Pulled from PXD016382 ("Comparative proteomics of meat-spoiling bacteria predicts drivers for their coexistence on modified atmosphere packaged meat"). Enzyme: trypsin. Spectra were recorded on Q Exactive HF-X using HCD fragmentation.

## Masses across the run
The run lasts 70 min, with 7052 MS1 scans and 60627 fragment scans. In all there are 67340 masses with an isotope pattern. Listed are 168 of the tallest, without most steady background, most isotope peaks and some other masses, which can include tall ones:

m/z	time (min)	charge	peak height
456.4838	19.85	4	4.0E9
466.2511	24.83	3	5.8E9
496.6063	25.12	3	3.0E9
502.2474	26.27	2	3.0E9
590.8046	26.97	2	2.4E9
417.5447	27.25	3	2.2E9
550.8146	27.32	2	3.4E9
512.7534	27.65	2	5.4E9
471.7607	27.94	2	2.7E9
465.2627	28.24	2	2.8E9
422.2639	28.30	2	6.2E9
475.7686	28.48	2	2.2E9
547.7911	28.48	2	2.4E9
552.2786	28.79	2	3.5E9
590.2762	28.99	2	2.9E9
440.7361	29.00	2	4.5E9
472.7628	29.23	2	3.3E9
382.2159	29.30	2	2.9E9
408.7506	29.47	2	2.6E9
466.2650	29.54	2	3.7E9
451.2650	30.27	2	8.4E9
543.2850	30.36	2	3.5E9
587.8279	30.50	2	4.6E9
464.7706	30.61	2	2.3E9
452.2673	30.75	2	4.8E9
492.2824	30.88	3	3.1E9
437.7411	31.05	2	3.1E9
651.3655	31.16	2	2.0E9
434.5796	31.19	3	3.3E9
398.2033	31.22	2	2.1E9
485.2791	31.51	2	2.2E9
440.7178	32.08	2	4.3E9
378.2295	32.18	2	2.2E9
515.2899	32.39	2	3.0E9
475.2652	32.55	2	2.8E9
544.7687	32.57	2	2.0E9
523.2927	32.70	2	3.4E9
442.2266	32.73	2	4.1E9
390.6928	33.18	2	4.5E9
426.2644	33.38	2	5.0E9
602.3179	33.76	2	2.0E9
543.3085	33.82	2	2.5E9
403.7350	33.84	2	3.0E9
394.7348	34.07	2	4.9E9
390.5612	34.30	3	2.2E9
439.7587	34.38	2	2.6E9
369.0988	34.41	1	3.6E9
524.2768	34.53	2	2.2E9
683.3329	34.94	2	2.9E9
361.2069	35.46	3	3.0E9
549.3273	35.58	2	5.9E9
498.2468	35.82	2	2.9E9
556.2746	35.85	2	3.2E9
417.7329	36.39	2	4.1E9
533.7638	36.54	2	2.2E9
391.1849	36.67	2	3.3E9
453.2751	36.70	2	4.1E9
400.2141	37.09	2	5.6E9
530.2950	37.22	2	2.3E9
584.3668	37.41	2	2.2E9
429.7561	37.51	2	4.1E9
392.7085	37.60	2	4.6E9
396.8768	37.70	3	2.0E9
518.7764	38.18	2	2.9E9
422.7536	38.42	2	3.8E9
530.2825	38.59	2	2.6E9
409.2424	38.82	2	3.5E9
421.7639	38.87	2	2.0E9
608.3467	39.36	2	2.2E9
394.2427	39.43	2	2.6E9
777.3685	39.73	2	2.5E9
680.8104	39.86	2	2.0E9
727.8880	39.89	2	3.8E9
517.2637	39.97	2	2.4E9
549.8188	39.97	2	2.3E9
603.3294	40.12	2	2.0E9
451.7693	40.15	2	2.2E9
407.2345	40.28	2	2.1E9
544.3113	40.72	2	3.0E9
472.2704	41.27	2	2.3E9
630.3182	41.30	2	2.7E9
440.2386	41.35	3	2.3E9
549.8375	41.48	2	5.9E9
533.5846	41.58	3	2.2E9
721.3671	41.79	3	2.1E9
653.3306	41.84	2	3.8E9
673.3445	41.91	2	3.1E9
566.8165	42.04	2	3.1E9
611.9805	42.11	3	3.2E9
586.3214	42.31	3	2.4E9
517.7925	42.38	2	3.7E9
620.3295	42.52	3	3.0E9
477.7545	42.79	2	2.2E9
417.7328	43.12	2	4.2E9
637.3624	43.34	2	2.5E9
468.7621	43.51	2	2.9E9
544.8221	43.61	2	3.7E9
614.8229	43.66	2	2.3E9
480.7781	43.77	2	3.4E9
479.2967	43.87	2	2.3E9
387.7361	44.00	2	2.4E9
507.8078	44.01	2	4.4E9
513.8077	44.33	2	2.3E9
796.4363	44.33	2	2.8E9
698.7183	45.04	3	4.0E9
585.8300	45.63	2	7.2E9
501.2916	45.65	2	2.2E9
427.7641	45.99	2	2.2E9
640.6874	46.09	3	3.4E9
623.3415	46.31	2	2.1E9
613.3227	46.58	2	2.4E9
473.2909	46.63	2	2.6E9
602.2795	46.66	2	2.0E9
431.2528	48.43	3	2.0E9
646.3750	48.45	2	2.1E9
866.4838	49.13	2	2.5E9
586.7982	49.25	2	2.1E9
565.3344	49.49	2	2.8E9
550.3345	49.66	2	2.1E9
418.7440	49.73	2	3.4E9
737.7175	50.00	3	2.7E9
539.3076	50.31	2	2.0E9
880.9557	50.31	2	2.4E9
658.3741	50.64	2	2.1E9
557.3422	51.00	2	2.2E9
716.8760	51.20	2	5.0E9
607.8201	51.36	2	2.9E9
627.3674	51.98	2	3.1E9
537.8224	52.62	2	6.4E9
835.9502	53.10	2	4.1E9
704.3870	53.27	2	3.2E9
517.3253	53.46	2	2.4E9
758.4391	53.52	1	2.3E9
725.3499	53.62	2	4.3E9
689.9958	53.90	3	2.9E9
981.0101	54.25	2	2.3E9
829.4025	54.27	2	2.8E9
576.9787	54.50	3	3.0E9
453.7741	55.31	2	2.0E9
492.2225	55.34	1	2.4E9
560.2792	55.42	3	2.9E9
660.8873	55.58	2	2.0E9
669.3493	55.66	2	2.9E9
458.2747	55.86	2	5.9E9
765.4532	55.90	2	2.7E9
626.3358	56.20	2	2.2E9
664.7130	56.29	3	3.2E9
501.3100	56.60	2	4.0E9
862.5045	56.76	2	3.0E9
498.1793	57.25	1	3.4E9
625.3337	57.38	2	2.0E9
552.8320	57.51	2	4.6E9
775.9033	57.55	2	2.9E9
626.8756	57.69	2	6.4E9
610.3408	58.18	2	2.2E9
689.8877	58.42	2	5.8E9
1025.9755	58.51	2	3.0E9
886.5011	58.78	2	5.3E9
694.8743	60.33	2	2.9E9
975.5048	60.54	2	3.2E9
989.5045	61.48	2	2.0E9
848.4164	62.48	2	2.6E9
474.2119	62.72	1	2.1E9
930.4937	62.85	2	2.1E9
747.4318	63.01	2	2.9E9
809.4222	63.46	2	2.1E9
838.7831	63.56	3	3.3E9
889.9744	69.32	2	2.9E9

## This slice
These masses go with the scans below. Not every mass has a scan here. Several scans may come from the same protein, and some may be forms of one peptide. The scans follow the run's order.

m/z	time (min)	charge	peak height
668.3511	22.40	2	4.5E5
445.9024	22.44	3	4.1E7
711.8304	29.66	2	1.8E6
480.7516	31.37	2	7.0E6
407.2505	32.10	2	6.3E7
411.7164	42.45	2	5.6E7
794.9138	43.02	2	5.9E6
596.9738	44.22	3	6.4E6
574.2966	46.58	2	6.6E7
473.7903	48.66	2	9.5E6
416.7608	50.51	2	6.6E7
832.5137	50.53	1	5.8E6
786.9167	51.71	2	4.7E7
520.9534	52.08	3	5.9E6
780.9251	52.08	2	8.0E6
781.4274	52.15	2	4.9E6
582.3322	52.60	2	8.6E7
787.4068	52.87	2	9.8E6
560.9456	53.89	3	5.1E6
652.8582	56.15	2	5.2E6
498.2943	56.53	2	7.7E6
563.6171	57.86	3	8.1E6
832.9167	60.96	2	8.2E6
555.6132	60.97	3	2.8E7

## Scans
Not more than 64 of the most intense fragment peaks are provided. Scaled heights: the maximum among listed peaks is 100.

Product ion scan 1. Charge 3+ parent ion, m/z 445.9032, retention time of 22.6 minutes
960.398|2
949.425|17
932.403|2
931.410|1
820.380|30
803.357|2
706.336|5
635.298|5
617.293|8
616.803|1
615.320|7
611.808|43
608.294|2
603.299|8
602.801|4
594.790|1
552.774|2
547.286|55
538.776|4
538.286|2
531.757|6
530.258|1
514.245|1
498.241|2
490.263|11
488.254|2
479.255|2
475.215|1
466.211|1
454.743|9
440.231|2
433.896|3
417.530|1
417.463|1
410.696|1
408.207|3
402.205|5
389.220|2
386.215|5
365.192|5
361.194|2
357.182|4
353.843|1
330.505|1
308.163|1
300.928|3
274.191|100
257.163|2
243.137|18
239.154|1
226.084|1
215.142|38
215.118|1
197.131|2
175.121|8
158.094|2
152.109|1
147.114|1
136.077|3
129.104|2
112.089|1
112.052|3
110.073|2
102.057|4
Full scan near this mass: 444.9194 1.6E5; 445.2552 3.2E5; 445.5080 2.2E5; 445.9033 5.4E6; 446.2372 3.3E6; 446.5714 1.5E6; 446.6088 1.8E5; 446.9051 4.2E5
What each peak is: 102.057 = imm. E, 110.073 = imm. H, 112.089 = imm. R-NH3, 158.094 = y1-NH3, 175.121 = y1, 215.142 = a2, 243.137 = b2, 257.163 = y2-NH3, 274.191 = y2, 308.163 = y5++, 357.182 = b3, 361.194 = b6++, 365.192 = y9+++, 386.215 = y6++, 389.220 = y3, 408.207 = y10+++, 440.231 = prec-NH3+++, 454.743 = y7++, 479.255 = int(NAHR), 490.263 = y8++, 498.241 = int(RPED), 531.757 = b9++, 538.286 = y9-H2O++, 538.776 = y9-NH3++, 547.286 = y9++, 602.801 = y10-H2O++, 603.299 = y10-NH3++, 611.808 = y10++, 615.320 = y5
Leading candidate: LENAHRPEDVR 99%
Source protein: Signal recognition particle receptor FtsY (ftsY, A0AB35FYC7)

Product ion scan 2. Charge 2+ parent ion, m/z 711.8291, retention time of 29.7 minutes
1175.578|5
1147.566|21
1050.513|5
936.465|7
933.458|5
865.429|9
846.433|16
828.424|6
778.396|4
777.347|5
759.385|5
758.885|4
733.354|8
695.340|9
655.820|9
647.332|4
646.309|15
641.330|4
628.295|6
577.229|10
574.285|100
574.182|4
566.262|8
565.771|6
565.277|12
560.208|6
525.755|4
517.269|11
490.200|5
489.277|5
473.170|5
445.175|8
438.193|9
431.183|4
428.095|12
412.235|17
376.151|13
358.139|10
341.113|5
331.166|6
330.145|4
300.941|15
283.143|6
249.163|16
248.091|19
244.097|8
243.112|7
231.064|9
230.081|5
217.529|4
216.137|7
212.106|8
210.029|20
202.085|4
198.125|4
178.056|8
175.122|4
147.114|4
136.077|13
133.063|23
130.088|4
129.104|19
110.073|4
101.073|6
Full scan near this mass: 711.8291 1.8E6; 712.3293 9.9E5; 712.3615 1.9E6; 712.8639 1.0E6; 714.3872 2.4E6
What each peak is: 101.073 = imm. Q, 133.063 = y1, 198.125 = b2-H2O, 216.137 = b2, 230.081 = y2-H2O, 231.064 = y2-NH3, 248.091 = y2, 330.145 = int(SNQ), 331.166 = b3, 358.139 = y3-H2O, 376.151 = y3, 431.183 = int(DSVE), 445.175 = int(SNQD), 473.170 = y4-NH3, 490.200 = y4, 517.269 = b5, 560.208 = y5-NH3, 577.229 = y5, 646.309 = b6, 777.347 = y7, 828.424 = b8-H2O, 846.433 = b8, 933.458 = b9, 1175.578 = b11
Leading candidate: SKDSVESLSNQDN 99%
Source protein: Signal recognition particle receptor FtsY (ftsY, A0AB35FYC7)

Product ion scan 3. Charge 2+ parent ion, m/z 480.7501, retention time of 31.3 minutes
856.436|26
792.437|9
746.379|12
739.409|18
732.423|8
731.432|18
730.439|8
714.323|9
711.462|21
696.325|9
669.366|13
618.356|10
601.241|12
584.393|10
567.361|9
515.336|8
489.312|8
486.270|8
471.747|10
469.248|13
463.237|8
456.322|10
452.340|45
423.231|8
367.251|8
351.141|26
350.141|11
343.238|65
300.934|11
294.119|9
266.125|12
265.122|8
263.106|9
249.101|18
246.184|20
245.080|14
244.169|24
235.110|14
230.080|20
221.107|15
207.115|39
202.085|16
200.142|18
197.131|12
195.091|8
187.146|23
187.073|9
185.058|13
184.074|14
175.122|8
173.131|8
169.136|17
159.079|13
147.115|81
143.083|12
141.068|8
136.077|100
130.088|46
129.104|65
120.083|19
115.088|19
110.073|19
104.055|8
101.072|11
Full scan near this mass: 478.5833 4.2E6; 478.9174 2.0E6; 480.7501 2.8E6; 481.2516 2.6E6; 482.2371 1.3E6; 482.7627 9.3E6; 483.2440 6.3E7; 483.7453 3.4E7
What each peak is: 101.072 = imm. Q, 104.055 = imm. M, 129.104 = y1-H2O, 130.088 = y1-NH3, 147.115 = y1, 202.085 = a2, 230.080 = b2, 246.184 = y2, 343.238 = y3, 456.322 = y4, 471.747 = prec-H2O++, 567.361 = y5-NH3, 601.241 = b5-NH3
Leading candidate: NDM[Oxidation]QLPVK 99%
Source protein: Signal recognition particle receptor FtsY (ftsY, A0AB35FYC7)

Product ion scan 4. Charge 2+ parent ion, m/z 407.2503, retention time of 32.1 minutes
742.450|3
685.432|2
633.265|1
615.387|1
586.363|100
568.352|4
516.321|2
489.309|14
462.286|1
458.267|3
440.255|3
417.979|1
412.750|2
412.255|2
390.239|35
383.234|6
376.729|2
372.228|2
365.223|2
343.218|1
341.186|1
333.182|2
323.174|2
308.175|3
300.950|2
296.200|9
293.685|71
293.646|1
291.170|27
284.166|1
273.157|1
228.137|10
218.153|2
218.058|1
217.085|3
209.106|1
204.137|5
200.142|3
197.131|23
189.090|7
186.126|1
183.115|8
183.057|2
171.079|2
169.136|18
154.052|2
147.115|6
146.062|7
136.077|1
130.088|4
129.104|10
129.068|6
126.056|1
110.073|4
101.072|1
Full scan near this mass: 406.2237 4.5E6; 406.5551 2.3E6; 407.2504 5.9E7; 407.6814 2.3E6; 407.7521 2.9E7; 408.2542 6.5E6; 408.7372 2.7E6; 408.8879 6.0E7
What each peak is: 101.072 = a2, 129.068 = b2, 129.104 = y1-H2O, 130.088 = y1-NH3, 147.115 = y1, 169.136 = int(VP-CO), 186.126 = y2-H2O, 197.131 = int(VP), 200.142 = a3, 204.137 = y2, 228.137 = b3, 273.157 = y3-H2O, 291.170 = y3, 293.685 = y6++, 296.200 = int(VPV), 343.218 = y7++, 372.228 = y4-H2O, 383.234 = int(PVVS), 390.239 = y4, 440.255 = int(PVVSG), 489.309 = y5, 568.352 = y6-H2O, 586.363 = y6, 685.432 = y7, 742.450 = y8
Leading candidate: AGVPVVSGK 99%
Source protein: Signal recognition particle receptor FtsY (ftsY, A0AB35FYC7)

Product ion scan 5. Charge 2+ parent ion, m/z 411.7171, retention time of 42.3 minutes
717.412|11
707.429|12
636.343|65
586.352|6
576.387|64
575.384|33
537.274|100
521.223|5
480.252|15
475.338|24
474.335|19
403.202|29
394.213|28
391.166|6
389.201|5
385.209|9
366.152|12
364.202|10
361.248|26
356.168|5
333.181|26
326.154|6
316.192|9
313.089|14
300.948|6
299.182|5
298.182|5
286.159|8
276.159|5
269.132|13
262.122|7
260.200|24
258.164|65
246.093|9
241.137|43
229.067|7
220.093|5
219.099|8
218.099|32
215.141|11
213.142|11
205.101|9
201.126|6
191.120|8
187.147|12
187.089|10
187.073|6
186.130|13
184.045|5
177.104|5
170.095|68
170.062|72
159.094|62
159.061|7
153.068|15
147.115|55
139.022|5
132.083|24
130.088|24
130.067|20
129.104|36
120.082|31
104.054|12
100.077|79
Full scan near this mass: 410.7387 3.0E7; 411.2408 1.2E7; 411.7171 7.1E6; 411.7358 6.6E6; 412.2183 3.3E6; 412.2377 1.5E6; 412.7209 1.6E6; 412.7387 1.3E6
What each peak is: 120.082 = imm. F, 129.104 = y1-H2O, 130.088 = y1-NH3, 147.115 = y1, 159.094 = imm. W, 258.164 = a2, 262.122 = int(GFG), 276.159 = y2, 286.159 = b2, 333.181 = y3, 391.166 = int(GFGE), 403.202 = prec-NH3++, 480.252 = y4, 537.274 = y5, 636.343 = y6
Leading candidate: WVGFGEK 99%
Source protein: Signal recognition particle receptor FtsY (ftsY, A0AB35FYC7)

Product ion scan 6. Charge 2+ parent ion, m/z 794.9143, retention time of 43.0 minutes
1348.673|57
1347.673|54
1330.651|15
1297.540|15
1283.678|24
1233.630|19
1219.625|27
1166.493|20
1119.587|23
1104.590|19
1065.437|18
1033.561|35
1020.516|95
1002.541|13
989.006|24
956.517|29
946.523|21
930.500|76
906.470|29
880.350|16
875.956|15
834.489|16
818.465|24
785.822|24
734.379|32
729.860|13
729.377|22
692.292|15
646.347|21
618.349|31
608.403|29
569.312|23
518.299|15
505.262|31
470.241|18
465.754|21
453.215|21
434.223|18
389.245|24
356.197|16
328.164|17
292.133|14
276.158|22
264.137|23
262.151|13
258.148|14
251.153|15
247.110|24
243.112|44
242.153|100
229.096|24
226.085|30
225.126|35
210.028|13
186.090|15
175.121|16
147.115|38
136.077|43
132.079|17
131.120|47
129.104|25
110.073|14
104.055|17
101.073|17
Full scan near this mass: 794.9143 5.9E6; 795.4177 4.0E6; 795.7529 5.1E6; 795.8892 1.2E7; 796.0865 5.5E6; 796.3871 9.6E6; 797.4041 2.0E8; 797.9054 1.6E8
What each peak is: 101.073 = imm. Q, 104.055 = imm. M, 129.104 = y1-H2O, 147.115 = y1, 225.126 = b2-NH3, 242.153 = b2, 258.148 = y2-H2O, 276.158 = y2, 328.164 = int(NNV), 356.197 = b3, 389.245 = y3, 453.215 = b4-NH3, 470.241 = b4, 569.312 = b5, 646.347 = y5, 729.860 = y12-NH3++, 906.470 = y7, 956.517 = y8-CH4SO, 1020.516 = y8, 1119.587 = y9, 1233.630 = y10, 1283.678 = y11-CH4SO, 1330.651 = y11-NH3, 1347.673 = y11
Leading candidate: LQNNVNLM[Oxidation]QELEK 99%
Source protein: Signal recognition particle receptor FtsY (ftsY, A0AB35FYC7)
Probable co-eluting peptide: NQEDASQSILAMQR, charge 2, m/z 795.89; its peaks: 175.121 = y1, 243.112 = b2, 434.223 = y3, 505.262 = y4, 618.349 = y5, 818.465 = y7, 946.523 = y8, 1033.561 = y9, 1104.590 = y10, 1219.625 = y11, 1348.673 = y12

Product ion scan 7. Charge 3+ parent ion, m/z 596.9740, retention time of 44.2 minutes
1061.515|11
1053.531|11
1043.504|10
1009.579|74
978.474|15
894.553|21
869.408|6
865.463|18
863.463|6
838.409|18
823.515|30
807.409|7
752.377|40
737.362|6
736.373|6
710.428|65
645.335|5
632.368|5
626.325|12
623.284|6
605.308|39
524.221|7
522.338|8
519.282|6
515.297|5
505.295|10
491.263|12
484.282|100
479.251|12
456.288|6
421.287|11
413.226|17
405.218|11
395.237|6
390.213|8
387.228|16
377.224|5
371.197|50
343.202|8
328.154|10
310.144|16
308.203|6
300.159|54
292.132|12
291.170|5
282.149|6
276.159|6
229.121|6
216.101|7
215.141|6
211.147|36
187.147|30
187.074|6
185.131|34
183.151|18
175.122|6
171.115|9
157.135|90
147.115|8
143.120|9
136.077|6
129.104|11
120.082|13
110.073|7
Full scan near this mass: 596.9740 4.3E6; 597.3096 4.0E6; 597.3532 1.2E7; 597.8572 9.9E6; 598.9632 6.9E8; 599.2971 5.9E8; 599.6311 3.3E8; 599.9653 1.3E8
What each peak is: 110.073 = imm. H, 120.082 = imm. F, 129.104 = y1-H2O, 143.120 = a2, 147.115 = y1, 171.115 = b2, 282.149 = b3-H2O, 291.170 = y3, 300.159 = b3, 479.251 = y5, 626.325 = y6, 645.335 = y12++, 736.373 = b7, 737.362 = y7-NH3, 807.409 = b8, 838.409 = y16++, 869.408 = y8, 1053.531 = y10
Leading candidate: LGEEAHVALDQFSTSGK 99%
Source protein: Bifunctional lysylphosphatidylglycerol flippase/synthetase MprF (mprF, A0AB35FXS8)

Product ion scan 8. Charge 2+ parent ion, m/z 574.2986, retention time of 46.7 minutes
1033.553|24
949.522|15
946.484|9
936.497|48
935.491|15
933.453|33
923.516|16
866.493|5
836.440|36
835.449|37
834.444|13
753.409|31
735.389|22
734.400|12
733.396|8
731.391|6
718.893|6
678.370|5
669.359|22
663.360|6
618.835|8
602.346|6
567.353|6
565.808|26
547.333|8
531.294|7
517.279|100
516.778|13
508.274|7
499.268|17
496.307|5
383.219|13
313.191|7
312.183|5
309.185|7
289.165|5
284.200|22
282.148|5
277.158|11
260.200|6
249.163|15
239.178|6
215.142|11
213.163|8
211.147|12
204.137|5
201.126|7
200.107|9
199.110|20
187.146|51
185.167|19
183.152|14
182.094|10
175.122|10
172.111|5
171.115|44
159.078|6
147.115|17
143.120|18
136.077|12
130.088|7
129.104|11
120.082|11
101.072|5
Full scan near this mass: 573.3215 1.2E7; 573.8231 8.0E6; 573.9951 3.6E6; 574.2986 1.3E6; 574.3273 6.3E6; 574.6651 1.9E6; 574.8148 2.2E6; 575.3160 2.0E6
What each peak is: 175.122 = y1, 187.146 = a2, 215.142 = b2, 602.346 = y5, 731.391 = y6, 933.453 = y8
Leading candidate: TISDEWLAGR 90%
Source protein: Bifunctional lysylphosphatidylglycerol flippase/synthetase MprF (mprF, A0AB35FXS8)
Probable co-eluting peptide: VALVTGAGQGIGEAIAHR, charge 3, m/z 574.00; its peaks: 171.115 = b2, 284.200 = b3, 312.183 = y2, 383.219 = y3, 496.307 = y4, 753.409 = y7, 866.493 = y8, 923.516 = y9

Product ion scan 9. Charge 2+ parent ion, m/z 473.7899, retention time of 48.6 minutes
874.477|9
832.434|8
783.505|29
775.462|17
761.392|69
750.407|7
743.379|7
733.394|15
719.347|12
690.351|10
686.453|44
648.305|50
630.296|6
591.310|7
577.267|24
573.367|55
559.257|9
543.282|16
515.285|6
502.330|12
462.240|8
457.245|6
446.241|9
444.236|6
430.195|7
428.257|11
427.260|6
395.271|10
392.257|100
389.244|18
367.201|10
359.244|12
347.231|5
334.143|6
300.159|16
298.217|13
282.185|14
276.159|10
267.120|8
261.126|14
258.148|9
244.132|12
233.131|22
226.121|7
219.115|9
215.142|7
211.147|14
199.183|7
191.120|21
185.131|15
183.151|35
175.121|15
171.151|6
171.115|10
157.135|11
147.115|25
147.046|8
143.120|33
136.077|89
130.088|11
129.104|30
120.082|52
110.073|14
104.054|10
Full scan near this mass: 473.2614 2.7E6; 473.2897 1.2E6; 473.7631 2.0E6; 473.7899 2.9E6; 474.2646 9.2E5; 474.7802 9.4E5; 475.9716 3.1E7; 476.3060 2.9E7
What each peak is: 129.104 = y1-H2O, 130.088 = y1-NH3, 136.077 = imm. Y, 147.115 = y1, 233.131 = a2, 258.148 = y2-H2O, 261.126 = b2, 276.159 = y2, 282.185 = int(PIA), 298.217 = int(IAI), 389.244 = y3, 392.257 = y7++, 395.271 = int(PIAI), 427.260 = int(AILE), 502.330 = y4, 573.367 = y5, 686.453 = y6, 783.505 = y7
Leading candidate: YPIAILEK 99%
Source protein: Bifunctional lysylphosphatidylglycerol flippase/synthetase MprF (mprF, A0AB35FXS8)

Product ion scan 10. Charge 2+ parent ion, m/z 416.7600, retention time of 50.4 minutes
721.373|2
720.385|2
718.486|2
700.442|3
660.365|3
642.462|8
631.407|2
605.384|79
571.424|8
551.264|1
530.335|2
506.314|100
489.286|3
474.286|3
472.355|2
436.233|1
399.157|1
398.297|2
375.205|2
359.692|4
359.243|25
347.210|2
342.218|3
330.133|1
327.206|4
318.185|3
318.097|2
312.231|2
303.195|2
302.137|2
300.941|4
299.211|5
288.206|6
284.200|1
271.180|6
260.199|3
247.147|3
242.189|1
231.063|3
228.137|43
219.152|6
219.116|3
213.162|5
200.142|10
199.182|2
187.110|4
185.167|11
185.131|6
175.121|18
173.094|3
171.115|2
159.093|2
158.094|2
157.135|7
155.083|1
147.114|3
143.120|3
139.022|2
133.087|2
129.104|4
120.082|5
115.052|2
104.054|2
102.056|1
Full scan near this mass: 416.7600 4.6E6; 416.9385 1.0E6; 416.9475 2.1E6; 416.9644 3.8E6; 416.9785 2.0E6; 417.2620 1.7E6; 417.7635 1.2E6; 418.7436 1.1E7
What each peak is: 115.052 = b2, 120.082 = imm. F, 143.120 = int(GI-CO), 157.135 = int(AI-CO), 158.094 = y1-NH3, 171.115 = int(GI), 175.121 = y1, 185.131 = int(AI), 185.167 = int(IV-CO), 200.142 = a3, 213.162 = int(IV), 219.116 = int(FA), 219.152 = int(VF-CO), 228.137 = b3, 247.147 = int(VF), 271.180 = y2-NH3, 288.206 = y2, 299.211 = a4, 303.195 = y5++, 318.185 = int(VFA), 327.206 = b4, 342.218 = y3-NH3, 359.243 = y3, 489.286 = y4-NH3, 506.314 = y4, 605.384 = y5
Leading candidate: GGIVFAIR 99%
Source protein: Signal recognition particle receptor FtsY (ftsY, A0AB35FYC7)

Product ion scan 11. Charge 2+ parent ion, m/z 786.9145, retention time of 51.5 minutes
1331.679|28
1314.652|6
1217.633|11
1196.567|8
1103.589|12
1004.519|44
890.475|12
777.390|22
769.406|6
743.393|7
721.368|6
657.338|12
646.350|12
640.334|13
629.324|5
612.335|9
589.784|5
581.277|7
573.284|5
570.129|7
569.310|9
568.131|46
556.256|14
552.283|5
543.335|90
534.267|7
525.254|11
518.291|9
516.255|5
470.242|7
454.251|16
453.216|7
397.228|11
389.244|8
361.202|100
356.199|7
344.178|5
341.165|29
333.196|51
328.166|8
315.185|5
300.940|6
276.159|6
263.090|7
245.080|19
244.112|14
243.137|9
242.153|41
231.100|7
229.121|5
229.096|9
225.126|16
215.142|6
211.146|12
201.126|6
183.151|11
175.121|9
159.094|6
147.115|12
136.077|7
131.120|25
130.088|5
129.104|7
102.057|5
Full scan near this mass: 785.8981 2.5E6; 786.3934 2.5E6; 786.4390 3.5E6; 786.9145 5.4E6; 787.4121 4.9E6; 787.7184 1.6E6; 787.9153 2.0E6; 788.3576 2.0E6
Relative to scan 6, the neutral mass is about 16.00 Da lighter. The peaks in common include scan 6's b2, b3, b4, b5, y1, y2, y3 and y5. Moved by the same mass: scan 6's y7 to 890.475, y8 to 1004.519, y9 to 1103.589, y10 to 1217.633, y11 to 1331.679.
What each peak is: 102.057 = imm. E, 129.104 = y1-H2O, 130.088 = y1-NH3, 147.115 = y1, 225.126 = b2-NH3, 242.153 = b2, 276.159 = y2, 328.166 = int(NNV), 356.199 = b3, 389.244 = y3, 453.216 = b4-NH3, 470.242 = b4, 518.291 = y4, 552.283 = b5-NH3, 569.310 = b5, 629.324 = y5-NH3, 646.350 = y5, 657.338 = y11-H2O++, 721.368 = y12-H2O++, 777.390 = y6, 890.475 = y7, 1004.519 = y8, 1103.589 = y9, 1217.633 = y10, 1314.652 = y11-NH3, 1331.679 = y11
Leading candidate: LQNNVNLMQELEK 99%
Source protein: Signal recognition particle receptor FtsY (ftsY, A0AB35FYC7)

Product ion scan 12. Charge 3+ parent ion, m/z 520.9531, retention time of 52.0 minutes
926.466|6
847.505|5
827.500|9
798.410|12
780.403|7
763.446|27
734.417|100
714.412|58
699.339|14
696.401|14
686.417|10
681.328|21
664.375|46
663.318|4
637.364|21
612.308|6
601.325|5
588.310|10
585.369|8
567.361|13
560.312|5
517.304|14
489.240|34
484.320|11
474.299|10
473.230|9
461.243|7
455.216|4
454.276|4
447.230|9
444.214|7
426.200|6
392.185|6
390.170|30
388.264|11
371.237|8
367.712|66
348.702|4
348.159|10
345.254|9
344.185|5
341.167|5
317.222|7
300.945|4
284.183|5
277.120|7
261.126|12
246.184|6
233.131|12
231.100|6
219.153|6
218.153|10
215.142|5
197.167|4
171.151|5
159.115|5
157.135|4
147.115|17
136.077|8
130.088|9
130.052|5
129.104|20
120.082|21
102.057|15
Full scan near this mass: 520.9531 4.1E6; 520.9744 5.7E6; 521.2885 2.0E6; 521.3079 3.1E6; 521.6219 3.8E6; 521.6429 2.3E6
What each peak is: 102.057 = a1, 120.082 = imm. F, 129.104 = y1-H2O, 130.088 = y1-NH3, 147.115 = y1, 159.115 = y3++, 218.153 = y2, 317.222 = y3, 341.167 = b7-H2O++, 348.159 = int(FEA), 371.237 = y4-NH3, 388.264 = y4, 426.200 = b4-H2O, 444.214 = b4, 447.230 = int(VFEA), 517.304 = y5, 612.308 = b6, 664.375 = y6, 681.328 = b7-H2O, 699.339 = b7, 763.446 = y7, 780.403 = b8-H2O, 798.410 = b8
Leading candidate: EKADPASVVFEAVAK 99%
Source protein: Signal recognition particle receptor FtsY (ftsY, A0AB35FYC7)
Probable co-eluting peptide: KIEITELPYEVVK, charge 3, m/z 520.97; its peaks: 246.184 = y2, 345.254 = y3, 474.299 = y4, 484.320 = b4, 585.369 = b5, 637.364 = y5, 714.412 = b6, 734.417 = y6, 827.500 = b7, 847.505 = y7

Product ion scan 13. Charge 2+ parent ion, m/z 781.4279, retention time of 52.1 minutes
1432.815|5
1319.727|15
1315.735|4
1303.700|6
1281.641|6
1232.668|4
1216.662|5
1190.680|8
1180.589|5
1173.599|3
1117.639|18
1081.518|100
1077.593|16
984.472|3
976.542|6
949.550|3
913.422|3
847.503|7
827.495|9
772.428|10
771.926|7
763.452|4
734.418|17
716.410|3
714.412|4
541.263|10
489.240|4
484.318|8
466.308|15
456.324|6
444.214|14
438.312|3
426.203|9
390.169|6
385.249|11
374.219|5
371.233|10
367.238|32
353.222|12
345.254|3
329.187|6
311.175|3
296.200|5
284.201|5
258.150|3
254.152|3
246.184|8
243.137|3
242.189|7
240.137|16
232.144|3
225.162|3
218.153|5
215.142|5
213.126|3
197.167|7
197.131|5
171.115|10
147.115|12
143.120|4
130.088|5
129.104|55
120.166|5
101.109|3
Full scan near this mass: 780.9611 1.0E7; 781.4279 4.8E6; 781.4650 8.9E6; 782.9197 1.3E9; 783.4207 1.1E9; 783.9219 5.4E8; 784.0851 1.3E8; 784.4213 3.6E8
What each peak is: 101.109 = imm. K, 129.104 = y1-H2O, 130.088 = y1-NH3, 147.115 = y1, 218.153 = y2, 240.137 = b2-H2O, 258.150 = b2, 311.175 = b3-H2O, 329.187 = b3, 371.233 = y4-NH3, 426.203 = b4-H2O, 444.214 = b4, 541.263 = b5, 716.410 = y14++, 763.452 = y7, 771.926 = prec-H2O++, 772.428 = prec-H2O++ isotope, 949.550 = y9, 1117.639 = y11, 1173.599 = b11, 1232.668 = y12, 1303.700 = y13
Leading candidate: EKADPASVVFEAVAK selected as M+1 99%
Source protein: Signal recognition particle receptor FtsY (ftsY, A0AB35FYC7)

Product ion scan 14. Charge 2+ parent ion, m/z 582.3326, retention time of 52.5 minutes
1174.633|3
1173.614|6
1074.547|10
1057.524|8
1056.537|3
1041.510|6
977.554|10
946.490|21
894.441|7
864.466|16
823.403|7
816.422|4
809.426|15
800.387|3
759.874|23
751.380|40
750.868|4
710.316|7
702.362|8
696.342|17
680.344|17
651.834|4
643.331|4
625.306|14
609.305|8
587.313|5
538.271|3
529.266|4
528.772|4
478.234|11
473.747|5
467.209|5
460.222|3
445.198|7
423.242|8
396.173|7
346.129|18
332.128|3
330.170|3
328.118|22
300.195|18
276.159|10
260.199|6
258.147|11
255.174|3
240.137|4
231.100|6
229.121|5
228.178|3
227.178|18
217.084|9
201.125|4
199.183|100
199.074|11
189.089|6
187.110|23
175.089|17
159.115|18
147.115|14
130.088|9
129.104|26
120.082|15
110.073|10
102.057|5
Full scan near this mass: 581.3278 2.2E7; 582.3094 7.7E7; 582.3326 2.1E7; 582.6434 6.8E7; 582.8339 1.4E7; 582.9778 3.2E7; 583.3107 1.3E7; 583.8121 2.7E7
What each peak is: 120.082 = imm. F, 159.115 = a2, 187.110 = b2, 300.195 = b3, 423.242 = y3, 538.271 = y4, 609.305 = y5, 680.344 = y6, 751.380 = y7, 864.466 = y8, 977.554 = y9
Leading candidate: SVLLAAADTFR 99%
Source protein: Signal recognition particle receptor FtsY (ftsY, A0AB35FYC7)

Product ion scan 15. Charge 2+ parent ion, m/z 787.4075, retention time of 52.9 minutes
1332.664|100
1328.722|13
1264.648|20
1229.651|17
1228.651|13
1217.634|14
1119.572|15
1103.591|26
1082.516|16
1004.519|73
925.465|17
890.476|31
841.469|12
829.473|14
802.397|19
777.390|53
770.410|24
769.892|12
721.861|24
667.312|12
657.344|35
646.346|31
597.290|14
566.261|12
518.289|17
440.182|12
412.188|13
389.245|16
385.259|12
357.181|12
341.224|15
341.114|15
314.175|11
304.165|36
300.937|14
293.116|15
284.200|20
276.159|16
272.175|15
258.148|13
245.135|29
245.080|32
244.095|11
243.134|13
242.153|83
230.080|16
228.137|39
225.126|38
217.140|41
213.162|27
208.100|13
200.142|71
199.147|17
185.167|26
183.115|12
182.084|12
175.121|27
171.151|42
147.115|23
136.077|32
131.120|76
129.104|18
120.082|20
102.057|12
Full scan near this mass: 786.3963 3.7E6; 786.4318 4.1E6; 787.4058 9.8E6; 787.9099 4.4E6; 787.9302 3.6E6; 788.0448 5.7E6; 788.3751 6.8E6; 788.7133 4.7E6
Compared with scan 11, this peptide measures about 0.99 Da heavier. Shared peaks include that scan's y3, y4, y5, y6, y7, y8, y9 and y10. Shifted by that mass: scan 11's b3 to 357.181, y11 to 1332.664.
What each peak is: 102.057 = imm. E, 129.104 = y1-H2O, 147.115 = y1, 225.126 = b2-NH3, 242.153 = b2, 258.148 = y2-H2O, 276.159 = y2, 357.181 = b3, 389.245 = y3, 518.289 = y4, 646.346 = y5, 667.312 = b6-NH3, 721.861 = y12-H2O++, 777.390 = y6, 890.476 = y7, 1004.519 = y8, 1103.591 = y9, 1217.634 = y10, 1332.664 = y11
Leading candidate: LQN[Deamidated]NVNLMQELEK 99%
Source protein: Signal recognition particle receptor FtsY (ftsY, A0AB35FYC7)

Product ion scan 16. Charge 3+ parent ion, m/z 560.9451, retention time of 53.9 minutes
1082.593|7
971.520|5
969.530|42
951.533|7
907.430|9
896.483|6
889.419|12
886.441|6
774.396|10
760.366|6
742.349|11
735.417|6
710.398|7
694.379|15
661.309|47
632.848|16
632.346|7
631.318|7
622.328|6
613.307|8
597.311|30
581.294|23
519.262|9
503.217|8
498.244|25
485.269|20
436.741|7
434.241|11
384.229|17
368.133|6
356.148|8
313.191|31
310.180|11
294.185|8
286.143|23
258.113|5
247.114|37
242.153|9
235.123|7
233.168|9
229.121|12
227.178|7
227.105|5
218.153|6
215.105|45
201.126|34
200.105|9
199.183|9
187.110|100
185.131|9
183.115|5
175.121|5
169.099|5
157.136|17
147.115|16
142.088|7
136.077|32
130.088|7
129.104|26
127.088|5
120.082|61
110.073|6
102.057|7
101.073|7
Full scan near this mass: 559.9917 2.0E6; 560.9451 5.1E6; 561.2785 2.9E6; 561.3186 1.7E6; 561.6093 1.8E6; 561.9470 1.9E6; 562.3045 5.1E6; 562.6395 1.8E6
What each peak is: 102.057 = a1, 120.082 = imm. F, 129.104 = y1-H2O, 130.088 = y1-NH3, 136.077 = imm. Y, 147.115 = y1, 294.185 = y2, 356.148 = int(PEE), 368.133 = int(YGM[Oxidation]), 434.241 = y4-CH4SO, 498.244 = y4, 503.217 = int(PEEF), 597.311 = y5-CH4SO, 613.307 = b5-H2O, 631.318 = b5, 661.309 = y5, 710.398 = y6-CH4SO, 742.349 = b6-H2O, 760.366 = b6, 774.396 = y6, 889.419 = b7-H2O, 907.430 = b7
Leading candidate: EFKPEEFIYGM[Oxidation]FK 99%
Source protein: Signal recognition particle receptor FtsY (ftsY, A0AB35FYC7)
Probable co-eluting peptide: DVALQALPHLMTTAAK, charge 3, m/z 560.65; its peaks: 215.105 = b2, 218.153 = y2, 286.143 = b3, 622.328 = y6, 735.417 = y7, 969.530 = y9

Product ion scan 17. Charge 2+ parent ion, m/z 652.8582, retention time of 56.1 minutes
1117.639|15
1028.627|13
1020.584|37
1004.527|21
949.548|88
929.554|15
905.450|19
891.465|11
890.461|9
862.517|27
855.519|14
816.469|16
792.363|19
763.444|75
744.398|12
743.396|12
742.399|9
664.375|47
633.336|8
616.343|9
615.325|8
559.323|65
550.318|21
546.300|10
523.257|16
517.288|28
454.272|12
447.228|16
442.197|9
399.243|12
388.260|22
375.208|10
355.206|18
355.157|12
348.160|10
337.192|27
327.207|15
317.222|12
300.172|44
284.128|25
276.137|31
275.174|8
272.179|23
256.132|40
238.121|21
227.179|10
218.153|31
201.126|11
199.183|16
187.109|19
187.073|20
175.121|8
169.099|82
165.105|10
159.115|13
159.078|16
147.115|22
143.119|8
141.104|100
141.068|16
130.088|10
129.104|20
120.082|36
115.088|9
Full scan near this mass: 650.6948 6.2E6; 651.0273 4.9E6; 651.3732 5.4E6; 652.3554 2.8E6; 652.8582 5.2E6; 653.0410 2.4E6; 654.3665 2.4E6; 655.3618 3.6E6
What each peak is: 120.082 = imm. F, 129.104 = y1-H2O, 130.088 = y1-NH3, 141.104 = int(PA-CO), 147.115 = y1, 159.078 = a2, 159.115 = int(SV-CO), 169.099 = int(PA), 187.073 = b2, 187.109 = int(SV), 201.126 = y2-NH3, 218.153 = y2, 256.132 = a3, 284.128 = b3, 317.222 = y3, 348.160 = int(FEA), 388.260 = y4, 442.197 = b5, 447.228 = int(VFEA), 454.272 = int(PASVV), 523.257 = b6-H2O, 550.318 = y11-H2O++, 559.323 = y11++, 664.375 = y6, 763.444 = y7, 862.517 = y8, 949.548 = y9, 1020.584 = y10, 1117.639 = y11
Leading candidate: ADPASVVFEAVAK selected as M+1 99%
Source protein: Signal recognition particle receptor FtsY (ftsY, A0AB35FYC7)

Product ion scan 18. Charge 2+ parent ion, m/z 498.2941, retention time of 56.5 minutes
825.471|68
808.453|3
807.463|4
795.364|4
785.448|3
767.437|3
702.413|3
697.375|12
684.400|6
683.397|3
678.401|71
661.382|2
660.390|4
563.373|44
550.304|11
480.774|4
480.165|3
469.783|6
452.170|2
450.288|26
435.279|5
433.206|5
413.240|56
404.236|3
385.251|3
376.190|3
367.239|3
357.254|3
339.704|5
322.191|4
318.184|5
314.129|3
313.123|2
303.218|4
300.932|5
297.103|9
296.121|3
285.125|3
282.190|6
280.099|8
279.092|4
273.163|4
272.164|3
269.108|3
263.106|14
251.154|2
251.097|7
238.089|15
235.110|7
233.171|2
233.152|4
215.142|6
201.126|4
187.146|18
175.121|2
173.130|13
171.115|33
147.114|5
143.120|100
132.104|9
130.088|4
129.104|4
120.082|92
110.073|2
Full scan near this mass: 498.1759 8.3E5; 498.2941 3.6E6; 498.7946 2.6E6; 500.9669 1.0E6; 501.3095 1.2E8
What each peak is: 120.082 = imm. F, 129.104 = y1-H2O, 130.088 = y1-NH3, 143.120 = a2, 147.114 = y1, 171.115 = b2, 235.110 = int(FD-CO), 263.106 = int(FD), 282.190 = y4++, 303.218 = y2, 318.184 = b3, 339.704 = y5++, 376.190 = int(LFD), 404.236 = y6-H2O++, 413.240 = y6++, 450.288 = y3, 469.783 = y7++, 563.373 = y4, 660.390 = y5-H2O, 678.401 = y5, 807.463 = y6-H2O, 825.471 = y6
Leading candidate: GLFDIFRK 99%
Source protein: Signal recognition particle receptor FtsY (ftsY, A0AB35FYC7)

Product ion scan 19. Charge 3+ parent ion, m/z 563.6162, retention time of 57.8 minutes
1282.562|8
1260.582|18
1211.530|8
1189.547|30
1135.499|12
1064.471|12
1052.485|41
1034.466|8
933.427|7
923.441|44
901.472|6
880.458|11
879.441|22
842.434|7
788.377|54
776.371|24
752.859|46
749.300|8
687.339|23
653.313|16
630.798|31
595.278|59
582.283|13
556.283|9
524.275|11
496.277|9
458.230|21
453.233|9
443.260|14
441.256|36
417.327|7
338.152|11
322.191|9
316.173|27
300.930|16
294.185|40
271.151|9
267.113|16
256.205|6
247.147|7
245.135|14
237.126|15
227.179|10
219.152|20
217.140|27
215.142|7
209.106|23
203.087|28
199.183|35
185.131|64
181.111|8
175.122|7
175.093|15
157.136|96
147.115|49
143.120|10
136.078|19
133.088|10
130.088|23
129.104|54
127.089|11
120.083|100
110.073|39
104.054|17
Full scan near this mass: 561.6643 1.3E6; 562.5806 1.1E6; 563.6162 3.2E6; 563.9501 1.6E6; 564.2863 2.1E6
What each peak is: 104.054 = imm. M, 110.073 = imm. H, 120.083 = imm. F, 129.104 = y1-H2O, 130.088 = y1-NH3, 136.078 = imm. Y, 147.115 = y1, 157.136 = a2, 175.093 = int(AM-CO), 181.111 = int(AH-CO), 185.131 = b2, 203.087 = int(AM), 209.106 = int(AH), 217.140 = int(ML-CO), 245.135 = int(ML), 267.113 = int(HE), 294.185 = y2, 316.173 = b3, 322.191 = int(LAH), 338.152 = int(AHE), 441.256 = y3, 453.233 = int(MLAH), 556.283 = y4, 595.278 = y9++, 630.798 = y10++, 687.339 = y11++, 752.859 = y12++, 776.371 = y6, 788.377 = y13++, 923.441 = y7, 1034.466 = y8-H2O, 1052.485 = y8, 1189.547 = y9, 1260.582 = y10
Leading candidate: IAMLAHEFGYDFFK 99%
Source protein: Bifunctional lysylphosphatidylglycerol flippase/synthetase MprF (mprF, A0AB35FXS8)

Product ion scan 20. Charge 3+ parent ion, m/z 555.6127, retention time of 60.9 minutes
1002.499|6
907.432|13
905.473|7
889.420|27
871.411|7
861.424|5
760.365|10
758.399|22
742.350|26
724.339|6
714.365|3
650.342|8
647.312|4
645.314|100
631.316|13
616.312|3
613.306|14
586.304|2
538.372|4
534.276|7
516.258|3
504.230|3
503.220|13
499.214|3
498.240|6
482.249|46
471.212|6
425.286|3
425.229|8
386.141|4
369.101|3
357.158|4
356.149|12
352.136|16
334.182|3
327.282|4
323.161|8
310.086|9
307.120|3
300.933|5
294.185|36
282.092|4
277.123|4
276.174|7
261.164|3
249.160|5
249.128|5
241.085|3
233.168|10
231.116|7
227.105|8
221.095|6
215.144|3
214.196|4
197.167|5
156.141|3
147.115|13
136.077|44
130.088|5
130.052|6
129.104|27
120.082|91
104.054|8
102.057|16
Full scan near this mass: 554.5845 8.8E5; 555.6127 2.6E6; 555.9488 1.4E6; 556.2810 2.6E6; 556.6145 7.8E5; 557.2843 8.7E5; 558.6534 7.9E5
Compared with scan 16, the neutral mass is about 16.00 Da lighter. Shared peaks include scan 16's b5, b6, b7, y1 and y2. Shifted by that mass: that scan's y4 to 482.249, y5 to 645.314, y6 to 758.399.
What each peak is: 102.057 = a1, 104.054 = imm. M, 120.082 = imm. F, 129.104 = y1-H2O, 130.088 = y1-NH3, 136.077 = imm. Y, 147.115 = y1, 221.095 = int(YG), 227.105 = int(PE), 233.168 = int(FI-CO), 249.128 = a2, 261.164 = int(FI), 276.174 = y2-H2O, 277.123 = b2, 294.185 = y2, 323.161 = y5++, 334.182 = int(IYG), 352.136 = int(YGM), 356.149 = int(PEE), 425.229 = y3, 482.249 = y4, 503.220 = int(PEEF), 613.306 = b5-H2O, 631.316 = b5, 645.314 = y5, 742.350 = b6-H2O, 758.399 = y6, 760.365 = b6, 889.420 = b7-H2O, 905.473 = y7, 907.432 = b7, 1002.499 = b8-H2O
Leading candidate: EFKPEEFIYGMFK 99%
Source protein: Signal recognition particle receptor FtsY (ftsY, A0AB35FYC7)

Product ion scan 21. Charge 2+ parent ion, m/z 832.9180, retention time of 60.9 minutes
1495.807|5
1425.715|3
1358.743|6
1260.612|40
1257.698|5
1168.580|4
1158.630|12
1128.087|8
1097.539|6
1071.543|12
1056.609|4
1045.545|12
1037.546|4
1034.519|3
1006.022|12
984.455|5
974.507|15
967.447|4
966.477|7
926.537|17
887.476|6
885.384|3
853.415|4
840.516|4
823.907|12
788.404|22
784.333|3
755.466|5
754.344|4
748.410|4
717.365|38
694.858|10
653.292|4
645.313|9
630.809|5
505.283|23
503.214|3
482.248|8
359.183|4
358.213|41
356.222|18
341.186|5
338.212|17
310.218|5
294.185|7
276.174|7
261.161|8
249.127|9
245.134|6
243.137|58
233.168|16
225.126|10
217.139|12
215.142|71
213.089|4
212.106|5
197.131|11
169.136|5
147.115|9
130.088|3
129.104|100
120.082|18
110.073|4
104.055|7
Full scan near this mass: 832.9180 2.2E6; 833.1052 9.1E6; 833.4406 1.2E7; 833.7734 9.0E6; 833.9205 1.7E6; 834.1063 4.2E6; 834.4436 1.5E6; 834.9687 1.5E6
The same neutral mass as scan 20, in a different charge state and at about the same time. Shared peaks include scan 20's y1, y2, y4 and y5.
What each peak is: 104.055 = imm. M, 120.082 = imm. F, 129.104 = y1-H2O, 130.088 = y1-NH3, 147.115 = y1, 249.127 = a2, 276.174 = y2-H2O, 294.185 = y2, 482.248 = y4, 630.809 = y10++, 645.313 = y5, 694.858 = y11++, 823.907 = prec-H2O++, 1034.519 = y8, 1260.612 = y10
Leading candidate: EFKPEEFIYGMFK 99%
Source protein: Signal recognition particle receptor FtsY (ftsY, A0AB35FYC7)
Probable co-eluting peptide: EIIMGDTEIHTVLASVAPDFPNK, charge 3, m/z 833.10; its peaks: 243.137 = b2, 261.161 = y2, 356.222 = b3, 358.213 = y3, 505.283 = y4, 717.365 = y6, 788.404 = y7, 887.476 = y8, 974.507 = y9, 1045.545 = y10, 1158.630 = y11, 1257.698 = y12, 1358.743 = y13, 1495.807 = y14

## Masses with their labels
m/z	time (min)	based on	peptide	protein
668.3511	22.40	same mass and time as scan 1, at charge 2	LENAHRPEDVR	ftsY
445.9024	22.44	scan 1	LENAHRPEDVR	ftsY
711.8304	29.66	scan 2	SKDSVESLSNQDN	ftsY
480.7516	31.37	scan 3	NDM[Oxidation]QLPVK	ftsY
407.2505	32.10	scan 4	AGVPVVSGK	ftsY
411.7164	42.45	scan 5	WVGFGEK	ftsY
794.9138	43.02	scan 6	LQNNVNLM[Oxidation]QELEK	ftsY
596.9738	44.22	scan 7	LGEEAHVALDQFSTSGK	mprF
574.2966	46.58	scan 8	TISDEWLAGR	mprF
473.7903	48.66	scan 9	YPIAILEK	mprF
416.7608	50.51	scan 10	GGIVFAIR	ftsY
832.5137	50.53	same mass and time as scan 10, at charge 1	GGIVFAIR	ftsY
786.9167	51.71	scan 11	LQNNVNLMQELEK	ftsY
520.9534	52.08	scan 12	EKADPASVVFEAVAK	ftsY
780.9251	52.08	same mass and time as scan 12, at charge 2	EKADPASVVFEAVAK	ftsY
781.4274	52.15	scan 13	EKADPASVVFEAVAK selected as M+1	ftsY
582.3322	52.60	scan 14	SVLLAAADTFR	ftsY
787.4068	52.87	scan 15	LQN[Deamidated]NVNLMQELEK	ftsY
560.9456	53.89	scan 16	EFKPEEFIYGM[Oxidation]FK	ftsY
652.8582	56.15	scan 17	ADPASVVFEAVAK selected as M+1	ftsY
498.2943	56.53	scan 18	GLFDIFRK	ftsY
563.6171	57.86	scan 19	IAMLAHEFGYDFFK	mprF
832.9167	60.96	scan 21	EFKPEEFIYGMFK	ftsY
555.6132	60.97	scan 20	EFKPEEFIYGMFK	ftsY

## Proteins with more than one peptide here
- Scans 1, 2, 3, 4, 5, 6, 10, 11, 12, 13, 14, 15, 16, 17, 18, 20 and 21: 12 peptides of Signal recognition particle receptor FtsY (ftsY, A0AB35FYC7). These scans cover residues 2-9, 19-31, 144-154, 213-223, 237-260, 277-289, 344-366 and 372-384 of its 388 residues.
- Scans 7, 8, 9 and 19: 4 peptides of Bifunctional lysylphosphatidylglycerol flippase/synthetase MprF (mprF, A0AB35FXS8). These scans cover residues 602-632, 668-677 and 695-702 of its 850 residues.